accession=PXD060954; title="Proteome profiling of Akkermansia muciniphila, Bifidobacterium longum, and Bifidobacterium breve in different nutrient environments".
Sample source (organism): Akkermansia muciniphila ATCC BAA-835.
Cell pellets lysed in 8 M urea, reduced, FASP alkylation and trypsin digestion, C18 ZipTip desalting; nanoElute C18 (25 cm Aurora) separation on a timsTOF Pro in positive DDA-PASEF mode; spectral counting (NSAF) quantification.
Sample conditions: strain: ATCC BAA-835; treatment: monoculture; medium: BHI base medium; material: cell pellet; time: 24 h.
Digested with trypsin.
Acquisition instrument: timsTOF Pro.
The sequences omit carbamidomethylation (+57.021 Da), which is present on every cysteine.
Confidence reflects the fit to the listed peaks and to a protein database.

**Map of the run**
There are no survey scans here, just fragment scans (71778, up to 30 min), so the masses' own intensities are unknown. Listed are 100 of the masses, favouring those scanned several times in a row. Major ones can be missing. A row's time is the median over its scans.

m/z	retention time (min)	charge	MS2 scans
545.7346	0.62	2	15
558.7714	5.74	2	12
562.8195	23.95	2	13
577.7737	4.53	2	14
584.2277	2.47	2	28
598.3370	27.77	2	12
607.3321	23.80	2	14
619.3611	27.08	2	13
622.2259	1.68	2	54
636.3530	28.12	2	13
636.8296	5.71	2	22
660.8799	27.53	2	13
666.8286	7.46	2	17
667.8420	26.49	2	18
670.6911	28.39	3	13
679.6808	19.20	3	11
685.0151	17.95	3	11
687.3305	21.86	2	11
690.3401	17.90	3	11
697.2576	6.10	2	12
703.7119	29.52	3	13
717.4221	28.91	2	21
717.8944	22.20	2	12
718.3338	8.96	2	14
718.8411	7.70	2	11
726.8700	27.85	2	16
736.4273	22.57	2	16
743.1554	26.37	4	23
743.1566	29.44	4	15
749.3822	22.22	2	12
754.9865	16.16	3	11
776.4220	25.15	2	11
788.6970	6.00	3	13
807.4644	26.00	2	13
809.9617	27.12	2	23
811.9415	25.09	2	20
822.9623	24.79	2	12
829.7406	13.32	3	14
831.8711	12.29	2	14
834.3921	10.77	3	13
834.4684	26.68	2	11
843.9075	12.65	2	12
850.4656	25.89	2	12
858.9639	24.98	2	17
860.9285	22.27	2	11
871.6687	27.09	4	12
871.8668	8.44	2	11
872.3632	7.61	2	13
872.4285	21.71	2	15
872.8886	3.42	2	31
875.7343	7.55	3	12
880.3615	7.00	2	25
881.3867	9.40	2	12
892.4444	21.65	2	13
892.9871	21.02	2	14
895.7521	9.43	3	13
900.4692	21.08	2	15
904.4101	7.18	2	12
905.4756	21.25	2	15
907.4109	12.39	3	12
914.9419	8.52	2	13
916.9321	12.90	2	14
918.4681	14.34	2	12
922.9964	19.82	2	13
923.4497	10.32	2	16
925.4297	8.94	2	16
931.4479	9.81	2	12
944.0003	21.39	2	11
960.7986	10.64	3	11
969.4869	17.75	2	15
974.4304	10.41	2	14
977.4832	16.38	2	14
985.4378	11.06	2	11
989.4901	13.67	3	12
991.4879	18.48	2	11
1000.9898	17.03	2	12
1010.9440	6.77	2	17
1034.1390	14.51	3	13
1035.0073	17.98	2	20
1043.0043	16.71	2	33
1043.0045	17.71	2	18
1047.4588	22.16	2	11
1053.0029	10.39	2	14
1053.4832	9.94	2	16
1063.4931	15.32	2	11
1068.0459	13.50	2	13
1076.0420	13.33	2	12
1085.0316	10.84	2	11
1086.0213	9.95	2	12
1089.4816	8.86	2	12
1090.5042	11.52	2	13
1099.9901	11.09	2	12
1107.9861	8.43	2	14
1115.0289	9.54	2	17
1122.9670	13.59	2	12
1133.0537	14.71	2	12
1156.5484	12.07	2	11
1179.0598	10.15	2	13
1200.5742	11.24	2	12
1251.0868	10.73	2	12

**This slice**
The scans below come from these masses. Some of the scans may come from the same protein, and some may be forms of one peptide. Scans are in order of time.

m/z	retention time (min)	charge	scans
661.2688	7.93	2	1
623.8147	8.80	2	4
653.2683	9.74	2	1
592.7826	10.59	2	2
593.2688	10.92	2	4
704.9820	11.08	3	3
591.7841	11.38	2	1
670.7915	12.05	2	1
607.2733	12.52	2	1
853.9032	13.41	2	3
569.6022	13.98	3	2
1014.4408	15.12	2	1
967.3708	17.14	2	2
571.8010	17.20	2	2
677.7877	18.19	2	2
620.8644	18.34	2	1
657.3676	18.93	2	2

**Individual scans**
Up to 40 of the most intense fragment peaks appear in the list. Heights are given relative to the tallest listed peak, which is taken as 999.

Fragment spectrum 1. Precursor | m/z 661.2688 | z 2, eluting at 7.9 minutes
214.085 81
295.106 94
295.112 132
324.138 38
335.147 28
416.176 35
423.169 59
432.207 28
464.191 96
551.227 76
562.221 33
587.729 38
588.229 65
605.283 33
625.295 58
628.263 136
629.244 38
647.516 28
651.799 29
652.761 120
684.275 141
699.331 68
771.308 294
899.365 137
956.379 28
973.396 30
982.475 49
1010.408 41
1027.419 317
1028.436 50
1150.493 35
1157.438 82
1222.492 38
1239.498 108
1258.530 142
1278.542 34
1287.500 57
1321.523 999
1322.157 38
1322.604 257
Matched peaks: 1321.52 p, 1027.42 y8, 771.31 y6, 684.28 y5, 899.37 y7, 295.11 b2, 464.19 y3, 1157.44 y9-17, 551.23 b4, 423.17 b3, 587.73 y9^2, 335.15 y2
Rank 1: FM[+15.9949]QQSGYECR
Assignment confidence: 99%

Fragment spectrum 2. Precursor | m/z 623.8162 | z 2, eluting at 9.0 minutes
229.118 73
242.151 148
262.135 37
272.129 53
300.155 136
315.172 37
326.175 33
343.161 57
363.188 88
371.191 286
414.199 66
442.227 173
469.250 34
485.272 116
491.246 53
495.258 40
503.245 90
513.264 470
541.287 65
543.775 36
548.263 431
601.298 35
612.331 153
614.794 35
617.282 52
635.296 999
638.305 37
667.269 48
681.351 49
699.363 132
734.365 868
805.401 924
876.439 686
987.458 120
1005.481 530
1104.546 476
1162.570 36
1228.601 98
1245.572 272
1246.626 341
Matched peaks: 635.30 y6, 805.40 y8, 734.37 y7, 876.44 y9, 1005.48 y10, 1104.55 y11, 513.26 b6, 548.26 y5, 1246.63 p, 371.19 b4, 442.23 b5, 612.33 b7, 242.15 b3, 300.16 int AVE, 699.36 b8, 485.27 a6, 503.25 y10^2, 363.19 y3, 229.12 int VE, 491.25 y4, 617.28 y6-18, 681.35 b8-18, 495.26 b6-18, 262.14 y2, 543.78 y11-18^2
Rank 1: AAVEAAVSGQTDK
Assignment confidence: 99%

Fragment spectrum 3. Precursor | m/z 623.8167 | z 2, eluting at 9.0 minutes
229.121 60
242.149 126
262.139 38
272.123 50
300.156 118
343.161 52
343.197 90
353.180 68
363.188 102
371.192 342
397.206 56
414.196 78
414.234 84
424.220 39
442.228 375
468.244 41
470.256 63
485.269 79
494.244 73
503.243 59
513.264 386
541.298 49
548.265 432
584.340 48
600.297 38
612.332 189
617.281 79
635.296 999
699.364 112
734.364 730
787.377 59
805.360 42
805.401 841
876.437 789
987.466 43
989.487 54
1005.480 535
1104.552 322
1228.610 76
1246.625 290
The same precursor as scan 2 and at about the same time. Shared peaks include that scan's y5, y6, y7, y8, y9, y10, y10^2 and y11.
Matched peaks: 635.30 y6, 805.40 y8, 876.44 y9, 734.36 y7, 1005.48 y10, 548.27 y5, 513.26 b6, 442.23 b5, 371.19 b4, 1104.55 y11, 1246.63 p, 612.33 b7, 242.15 b3, 300.16 int AVE, 699.36 b8, 363.19 y3, 343.20 a4, 414.23 a5, 617.28 y6-18, 485.27 a6, 353.18 b4-18, 503.24 y10^2, 272.12 int EAA, 584.34 a7, 987.47 y10-18, 424.22 b5-18, 262.14 y2
Rank 1: AAVEAAVSGQTDK
Assignment confidence: 99%

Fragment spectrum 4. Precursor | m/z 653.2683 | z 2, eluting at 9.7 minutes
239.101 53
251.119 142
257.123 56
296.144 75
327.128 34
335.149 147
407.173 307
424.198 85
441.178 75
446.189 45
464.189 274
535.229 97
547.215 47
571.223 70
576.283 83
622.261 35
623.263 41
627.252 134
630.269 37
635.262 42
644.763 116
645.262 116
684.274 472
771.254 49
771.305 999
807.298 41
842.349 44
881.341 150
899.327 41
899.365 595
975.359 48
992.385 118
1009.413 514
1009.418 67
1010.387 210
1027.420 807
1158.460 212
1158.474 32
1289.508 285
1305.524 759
Relative to scan 1, this peptide measures about 16.00 Da lighter. Shared peaks include scan 1's y2, y3, y5, y6, y7 and y8. Moved by the same mass: scan 1's b3 to 407.17, b4 to 535.23.
Matched peaks: 771.31 y6, 1027.42 y8, 1305.52 p, 899.37 y7, 684.27 y5, 407.17 b3, 464.19 y3, 1158.46 y9, 1010.39 y8-17, 335.15 y2, 251.12 a2, 627.25 y4, 535.23 b4, 441.18 y7-18^2, 571.22 y9-17^2, 1009.42 y8-18, 257.12 int QQ, 842.35 b7, 622.26 b5
Rank 1: FMQQSGYECR
Assignment confidence: 99%

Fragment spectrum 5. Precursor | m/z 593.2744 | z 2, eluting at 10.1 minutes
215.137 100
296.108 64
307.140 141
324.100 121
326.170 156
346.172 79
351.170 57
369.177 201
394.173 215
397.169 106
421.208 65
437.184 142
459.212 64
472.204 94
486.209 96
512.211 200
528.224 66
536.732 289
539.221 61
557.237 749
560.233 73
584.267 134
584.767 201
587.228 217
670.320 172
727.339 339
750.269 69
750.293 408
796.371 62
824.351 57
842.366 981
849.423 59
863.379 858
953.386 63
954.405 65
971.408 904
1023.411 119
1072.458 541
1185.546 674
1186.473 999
Matched peaks: 842.37 y7, 971.41 y8, 557.24 y4, 1185.55 p, 1072.46 y9, 727.34 y6, 536.73 y9^2, 394.17 y3, 584.77 p-17^2, 670.32 y5, 326.17 b3-18, 307.14 y2, 584.27 p-18^2, 215.14 b2, 486.21 y8^2, 528.22 y9-17^2, 421.21 int GIYS, 459.21 b4, 953.39 y8-18, 539.22 y4-18, 824.35 y7-18
Rank 1: ITEN[+0.9840]GIYSCK
Assignment confidence: 99%

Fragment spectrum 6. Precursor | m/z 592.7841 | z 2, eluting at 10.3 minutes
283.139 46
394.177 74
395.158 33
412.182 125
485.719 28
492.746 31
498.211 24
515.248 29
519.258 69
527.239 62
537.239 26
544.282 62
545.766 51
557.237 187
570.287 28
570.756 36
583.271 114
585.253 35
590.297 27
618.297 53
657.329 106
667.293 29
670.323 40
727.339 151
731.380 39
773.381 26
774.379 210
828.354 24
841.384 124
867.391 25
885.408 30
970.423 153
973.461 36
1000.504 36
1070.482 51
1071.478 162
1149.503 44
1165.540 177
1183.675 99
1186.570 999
Compared with scan 5, the neutral mass is about 0.98 Da lighter. Shared peaks include scan 5's y3, y4, y5 and y6. Moved by the same mass, divided by the ion's charge: scan 5's y7 to 841.38, y8 to 970.42, y8^2 to 485.72, y9 to 1071.48.
Matched peaks: 774.38 b7-17, 557.24 y4, 1071.48 y9, 970.42 y8, 727.34 y6, 841.38 y7, 394.18 y3, 527.24 y9-18^2, 670.32 y5, 515.25 b5, 485.72 y8^2, 773.38 b7-18, 498.21 b5-17
Rank 1: ITENGIYSCK
Assignment confidence: 99%

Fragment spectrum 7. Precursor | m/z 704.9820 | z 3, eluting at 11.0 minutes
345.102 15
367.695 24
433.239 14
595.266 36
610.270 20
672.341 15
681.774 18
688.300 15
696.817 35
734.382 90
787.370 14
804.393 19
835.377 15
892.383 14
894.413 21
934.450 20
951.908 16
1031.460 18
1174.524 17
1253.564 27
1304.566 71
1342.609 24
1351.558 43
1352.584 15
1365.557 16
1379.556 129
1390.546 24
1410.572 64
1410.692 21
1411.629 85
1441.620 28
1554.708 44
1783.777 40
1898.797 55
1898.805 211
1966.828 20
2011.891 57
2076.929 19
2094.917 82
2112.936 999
Matched peaks: 2112.94 p, 1898.81 y18, 1379.56 b12, 734.38 y8, 1304.57 y13, 2011.89 y19, 1554.71 y15, 1351.56 a12, 1783.78 y17, 595.27 y17^3, 1441.62 y14, 367.70 y8^2, 894.41 y9, 610.27 b11^2, 1966.83 b19, 681.77 b12-17^2, 345.10 int DND, 835.38 y16^2, 433.24 y5
Rank 1: TIDNDLHGTDHCPGFGSAAK
Assignment confidence: 99%

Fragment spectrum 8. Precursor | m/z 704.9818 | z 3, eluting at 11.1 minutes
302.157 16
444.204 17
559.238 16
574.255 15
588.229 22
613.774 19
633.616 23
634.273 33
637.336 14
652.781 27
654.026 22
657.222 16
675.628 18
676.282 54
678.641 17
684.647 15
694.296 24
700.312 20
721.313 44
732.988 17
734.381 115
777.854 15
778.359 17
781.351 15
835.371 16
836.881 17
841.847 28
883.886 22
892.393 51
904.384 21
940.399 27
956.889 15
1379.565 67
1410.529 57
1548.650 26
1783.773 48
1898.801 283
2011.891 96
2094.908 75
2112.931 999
Same precursor as scan 7 and at about the same time. Recurring here: scan 7's b12, y8, y16^2, y17, y18 and y19.
Matched peaks: 2112.93 p, 1898.80 y18, 734.38 y8, 2011.89 y19, 1379.57 b12, 892.39 y17^2, 1783.77 y17, 721.31 y14^2, 652.78 y13^2, 883.89 y17-17^2, 904.38 b17-17^2, 444.20 b4, 778.36 y15^2 13C, 559.24 b5, 835.37 y16^2, 777.85 y15^2, 637.34 y7
Rank 1: TIDNDLHGTDHCPGFGSAAK
Assignment confidence: 90%

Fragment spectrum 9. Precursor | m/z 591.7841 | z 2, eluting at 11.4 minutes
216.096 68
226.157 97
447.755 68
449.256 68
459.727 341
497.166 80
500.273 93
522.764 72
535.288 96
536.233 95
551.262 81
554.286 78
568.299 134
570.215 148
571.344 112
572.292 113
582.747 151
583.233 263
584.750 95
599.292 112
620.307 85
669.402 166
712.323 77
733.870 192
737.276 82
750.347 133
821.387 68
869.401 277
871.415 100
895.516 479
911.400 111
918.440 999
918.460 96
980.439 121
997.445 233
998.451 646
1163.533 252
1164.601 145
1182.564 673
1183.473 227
Matched peaks: 918.44 y9, 1182.56 p, 459.73 y9^2, 750.35 y7, 821.39 y8
Rank 1: YTPASALGSCR
Assignment confidence: 50%

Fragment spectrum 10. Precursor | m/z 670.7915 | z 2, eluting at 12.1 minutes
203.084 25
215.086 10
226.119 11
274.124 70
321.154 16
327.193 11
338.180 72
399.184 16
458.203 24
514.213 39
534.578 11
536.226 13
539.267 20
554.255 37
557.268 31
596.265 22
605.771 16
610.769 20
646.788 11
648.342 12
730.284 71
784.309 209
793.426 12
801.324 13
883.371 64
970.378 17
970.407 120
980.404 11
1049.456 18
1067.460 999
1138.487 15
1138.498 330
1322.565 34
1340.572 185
Matched peaks: 1067.46 y9, 1138.50 y10, 784.31 y6, 1340.57 p, 970.41 y8, 338.18 y2, 274.12 b3, 883.37 y7, 514.21 int PSVDD, 554.26 y4, 557.27 b6, 203.08 b2, 458.20 b5, 596.27 y11-18^2, 539.27 b6-18, 1049.46 y9-18, 321.15 y2-17, 399.18 int PSVD
Rank 1: MAAPSVDDTDYR
Assignment confidence: 99%

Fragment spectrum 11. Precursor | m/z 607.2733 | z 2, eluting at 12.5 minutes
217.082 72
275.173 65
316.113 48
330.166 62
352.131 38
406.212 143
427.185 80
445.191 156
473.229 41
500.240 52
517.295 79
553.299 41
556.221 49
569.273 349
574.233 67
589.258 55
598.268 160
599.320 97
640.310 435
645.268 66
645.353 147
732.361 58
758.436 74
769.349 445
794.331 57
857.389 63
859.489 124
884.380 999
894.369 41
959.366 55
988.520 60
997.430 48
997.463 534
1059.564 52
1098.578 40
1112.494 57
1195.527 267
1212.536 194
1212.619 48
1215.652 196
Matched peaks: 884.38 y8, 997.46 y9, 769.35 y7, 640.31 y6, 569.27 y5, 598.27 p-18^2, 445.19 b4, 406.21 y4, 427.19 b4-18, 217.08 b2, 574.23 b5, 645.27 b6, 275.17 y3, 330.17 b3, 1112.49 y10, 556.22 b5-18, 316.11 int DEA
Rank 1: TDIDEAYMAGK
Assignment confidence: 99%

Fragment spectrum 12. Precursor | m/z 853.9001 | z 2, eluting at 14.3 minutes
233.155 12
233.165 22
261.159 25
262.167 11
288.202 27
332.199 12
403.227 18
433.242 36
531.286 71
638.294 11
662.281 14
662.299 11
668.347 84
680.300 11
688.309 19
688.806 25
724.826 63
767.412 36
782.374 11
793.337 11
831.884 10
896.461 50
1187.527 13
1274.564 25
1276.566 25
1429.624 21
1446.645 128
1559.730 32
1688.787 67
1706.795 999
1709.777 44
Matched peaks: 1706.80 p, 1446.65 y12, 668.35 y5, 531.29 y4, 896.46 y7, 767.41 y6, 433.24 b4, 1559.73 y13, 288.20 y2, 688.81 y11^2 13C, 1274.56 y10, 261.16 b2, 233.17 a2, 1429.62 y12-17, 688.31 y11^2, 403.23 y3, 1187.53 y9, 332.20 b3, 793.34 b7-18, 680.30 b6, 662.30 b6-18
Rank 1: FIATSCMEVHQDLR
Assignment confidence: 99%

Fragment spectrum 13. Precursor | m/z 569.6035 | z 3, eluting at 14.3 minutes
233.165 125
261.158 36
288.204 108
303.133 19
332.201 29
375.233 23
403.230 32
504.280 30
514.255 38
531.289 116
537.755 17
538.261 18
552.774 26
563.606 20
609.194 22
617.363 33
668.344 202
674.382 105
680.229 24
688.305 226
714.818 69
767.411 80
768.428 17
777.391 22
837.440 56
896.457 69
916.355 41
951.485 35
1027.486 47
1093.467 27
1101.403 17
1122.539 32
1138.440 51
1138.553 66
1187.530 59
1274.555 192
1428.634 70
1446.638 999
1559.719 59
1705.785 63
Same neutral mass as scan 12, in a different charge state and at about the same time. Recurring here: that scan's y5, y6, y7, y9, y10, y11^2, y12 and y13.
Matched peaks: 1446.64 y12, 688.31 y11^2, 668.34 y5, 1274.56 y10, 233.17 a2, 531.29 y4, 288.20 y2, 767.41 y6, 1428.63 y12-18, 714.82 y12-18^2, 896.46 y7, 1187.53 y9, 1559.72 y13, 1027.49 y8, 514.26 y8^2, 261.16 b2, 403.23 y3, 332.20 b3, 563.61 p-18^3
Rank 1: FIATSCMEVHQDLR
Assignment confidence: 99%

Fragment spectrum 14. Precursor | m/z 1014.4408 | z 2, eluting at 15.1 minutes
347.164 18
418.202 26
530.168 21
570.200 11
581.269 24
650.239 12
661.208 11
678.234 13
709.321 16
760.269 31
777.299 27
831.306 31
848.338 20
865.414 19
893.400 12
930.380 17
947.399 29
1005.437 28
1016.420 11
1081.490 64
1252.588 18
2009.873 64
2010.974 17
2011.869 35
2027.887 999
Matched peaks: 2027.89 p, 1081.49 y10, 760.27 b7-17, 831.31 b8-17, 947.40 b9, 1005.44 p-18^2, 777.30 b7, 418.20 y4, 581.27 y5, 530.17 b5-17, 848.34 b8, 865.41 y8, 347.16 y3, 930.38 b9-17, 709.32 y6, 678.23 b6, 893.40 y17^2, 650.24 a6, 1016.42 b10-18, 661.21 b6-17
Rank 1: QNGSCMVAVSEGVQYADGR
Assignment confidence: 90%

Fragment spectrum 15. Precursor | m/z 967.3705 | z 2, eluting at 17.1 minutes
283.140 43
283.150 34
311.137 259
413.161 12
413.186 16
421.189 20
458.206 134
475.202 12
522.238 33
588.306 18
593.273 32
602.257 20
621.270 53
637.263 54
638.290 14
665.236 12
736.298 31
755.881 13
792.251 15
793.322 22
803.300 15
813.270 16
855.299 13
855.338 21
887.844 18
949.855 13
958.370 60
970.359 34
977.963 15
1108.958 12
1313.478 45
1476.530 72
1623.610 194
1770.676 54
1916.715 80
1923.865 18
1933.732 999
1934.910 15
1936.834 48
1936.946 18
Matched peaks: 1933.73 p, 311.14 b2, 1623.61 y14, 458.21 b3, 1476.53 y13, 958.37 p-18^2, 1770.68 y15, 637.26 y5, 621.27 b4, 1313.48 y12, 283.14 a2, 970.36 y8, 522.24 y4, 593.27 a4, 736.30 b5, 793.32 b6, 855.34 y7, 421.19 y3, 803.30 y14-18^2
Rank 1: YFFYN[+0.9840]GGNDSMDTCNK
Assignment confidence: 99%

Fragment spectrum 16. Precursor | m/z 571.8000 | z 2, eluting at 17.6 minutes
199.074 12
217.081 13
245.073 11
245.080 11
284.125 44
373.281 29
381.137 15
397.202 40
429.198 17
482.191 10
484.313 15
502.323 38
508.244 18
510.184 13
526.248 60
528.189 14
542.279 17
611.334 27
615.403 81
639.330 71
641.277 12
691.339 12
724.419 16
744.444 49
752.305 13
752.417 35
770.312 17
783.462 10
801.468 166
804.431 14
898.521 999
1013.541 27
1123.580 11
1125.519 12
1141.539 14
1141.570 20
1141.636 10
Matched peaks: 898.52 y8, 801.47 y7, 615.40 y5, 639.33 int PGELEL, 526.25 int PGELE, 744.44 y6, 284.13 int PGE, 502.32 y4, 373.28 y3, 1013.54 y9, 429.20 int GELE, 770.31 b7, 484.31 y4-18, 381.14 b4-18, 528.19 b5, 217.08 a2, 510.18 b5-18, 752.31 b7-18, 641.28 b6, 245.08 b2, 783.46 y7-18
Rank 1: EDPGELELLK
Assignment confidence: 99%

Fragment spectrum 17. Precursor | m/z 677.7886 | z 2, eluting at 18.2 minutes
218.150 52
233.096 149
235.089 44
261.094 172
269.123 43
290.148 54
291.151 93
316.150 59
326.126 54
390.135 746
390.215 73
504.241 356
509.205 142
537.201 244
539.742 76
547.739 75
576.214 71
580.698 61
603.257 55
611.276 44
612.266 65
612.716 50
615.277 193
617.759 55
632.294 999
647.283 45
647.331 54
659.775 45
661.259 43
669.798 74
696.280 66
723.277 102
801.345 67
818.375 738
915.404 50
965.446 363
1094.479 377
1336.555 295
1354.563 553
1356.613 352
Matched peaks: 632.29 y5, 390.14 b3, 818.38 y6, 1354.56 p, 1094.48 y8, 965.45 y7, 504.24 y4, 537.20 b4, 615.28 y5-17, 261.09 b2, 233.10 a2, 509.21 a4, 723.28 b5, 547.74 y8^2, 801.35 y6-17, 612.27 y9^2, 603.26 y9-18^2, 290.15 y2
Rank 1: MEEFWQDVDR
Assignment confidence: 99%

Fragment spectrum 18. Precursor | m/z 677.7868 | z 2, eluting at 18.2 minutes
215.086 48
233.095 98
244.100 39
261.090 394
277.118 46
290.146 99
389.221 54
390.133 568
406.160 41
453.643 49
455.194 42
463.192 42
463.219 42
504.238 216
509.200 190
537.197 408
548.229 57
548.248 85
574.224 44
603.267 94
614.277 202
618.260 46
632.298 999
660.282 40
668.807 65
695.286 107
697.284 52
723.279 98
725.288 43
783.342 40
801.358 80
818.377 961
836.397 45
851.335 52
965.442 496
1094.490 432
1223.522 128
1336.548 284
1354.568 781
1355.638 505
The same precursor as scan 17 and at about the same time. Shared peaks include scan 17's b4, b5, y2, y4, y5, y6, y7 and y8.
Matched peaks: 632.30 y5, 818.38 y6, 1354.57 p, 390.13 b3, 965.44 y7, 1094.49 y8, 537.20 b4, 261.09 b2, 504.24 y4, 1223.52 y9, 695.29 a5, 290.15 y2, 233.10 a2, 723.28 b5, 603.27 y9-18^2, 801.36 y6-17, 389.22 y3, 851.34 b6, 277.12 int EF, 406.16 int EEF
Rank 1: MEEFWQDVDR
Assignment confidence: 99%

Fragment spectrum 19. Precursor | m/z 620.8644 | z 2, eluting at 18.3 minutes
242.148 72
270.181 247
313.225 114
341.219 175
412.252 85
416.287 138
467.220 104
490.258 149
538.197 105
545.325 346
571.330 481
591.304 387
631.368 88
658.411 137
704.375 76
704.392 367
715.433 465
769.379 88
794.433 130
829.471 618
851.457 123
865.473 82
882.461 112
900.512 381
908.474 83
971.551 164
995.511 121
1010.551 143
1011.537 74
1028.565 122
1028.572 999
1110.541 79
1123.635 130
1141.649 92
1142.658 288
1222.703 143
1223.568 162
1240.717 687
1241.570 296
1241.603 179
Matched peaks: 1028.57 y11, 1240.72 p, 829.47 y8, 571.33 y12^2, 715.43 y7, 900.51 y9, 545.33 y5, 270.18 b3, 341.22 b4, 971.55 y10, 1010.55 y11-18, 416.29 y4, 658.41 y6, 1123.64 y12-18, 882.46 b10, 1141.65 y12, 412.25 b5, 1011.54 y11-17, 242.15 int LGA
Rank 1: VLGAANGIEGVLK
Assignment confidence: 99%
Another precursor seems to contribute: MDSGFLTSIDR (2+, m/z 621.29): 490.26 y4, 538.20 b5, 591.30 y5, 704.39 y6, 851.46 y7, 908.47 y8, 995.51 y9, 1110.54 y10

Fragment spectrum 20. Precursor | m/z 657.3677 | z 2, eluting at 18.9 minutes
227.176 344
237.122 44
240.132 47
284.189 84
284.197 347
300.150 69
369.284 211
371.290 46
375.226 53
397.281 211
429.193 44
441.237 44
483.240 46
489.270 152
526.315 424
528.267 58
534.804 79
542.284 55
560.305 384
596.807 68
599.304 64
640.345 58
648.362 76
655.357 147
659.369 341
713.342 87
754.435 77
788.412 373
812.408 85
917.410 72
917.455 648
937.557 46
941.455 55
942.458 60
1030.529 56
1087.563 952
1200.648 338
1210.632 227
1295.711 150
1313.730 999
Matched peaks: 1313.73 p, 1087.56 y10, 917.46 y8, 526.32 b5, 560.31 y5, 788.41 y7, 284.20 b3, 227.18 b2, 659.37 y6, 1200.65 y11, 397.28 b4, 369.28 a4, 489.27 y4, 655.36 b6, 754.44 b7, 648.36 p-18^2, 1030.53 y9, 542.28 y5-18, 375.23 y3
Rank 1: LIGLEEVANVEK
Assignment confidence: 99%

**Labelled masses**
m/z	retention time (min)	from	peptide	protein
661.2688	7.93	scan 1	FM[+15.9949]QQSGYECR	pfp
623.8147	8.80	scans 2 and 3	AAVEAAVSGQTDK	pfp
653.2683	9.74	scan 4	FMQQSGYECR	pfp
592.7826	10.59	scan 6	ITENGIYSCK	pfp
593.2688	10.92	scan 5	ITEN[+0.9840]GIYSCK	pfp
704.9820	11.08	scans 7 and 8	TIDNDLHGTDHCPGFGSAAK	pfp
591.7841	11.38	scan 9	YTPASALGSCR (only a guess)	pfp, if the peptide is right
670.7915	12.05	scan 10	MAAPSVDDTDYR	pfp
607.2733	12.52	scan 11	TDIDEAYMAGK	pfp
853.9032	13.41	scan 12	FIATSCMEVHQDLR	pfp
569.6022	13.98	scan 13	FIATSCMEVHQDLR	pfp
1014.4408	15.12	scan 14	QNGSCMVAVSEGVQYADGR	pfp
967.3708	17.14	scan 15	YFFYN[+0.9840]GGNDSMDTCNK	pfp
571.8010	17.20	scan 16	EDPGELELLK	pfp
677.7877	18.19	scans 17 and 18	MEEFWQDVDR	pfp
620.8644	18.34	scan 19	VLGAANGIEGVLK	pfp
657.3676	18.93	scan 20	LIGLEEVANVEK	pfp

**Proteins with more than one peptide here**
- Scans 1, 2, 3, 4, 5, 6, 7, 8, 10, 11, 12, 13, 14, 15, 16, 17, 18, 19 and 20: 13 peptides of Pyrophosphate--fructose 6-phosphate 1-phosphotransferase (pfp, B2UM45). These scans cover residues 40-52, 61-70, 84-95, 108-123, 127-136, 143-176, 222-231, 235-253, 307-330, 337-346 and 349-360 of its 414 residues. Scan 9 may belong here too.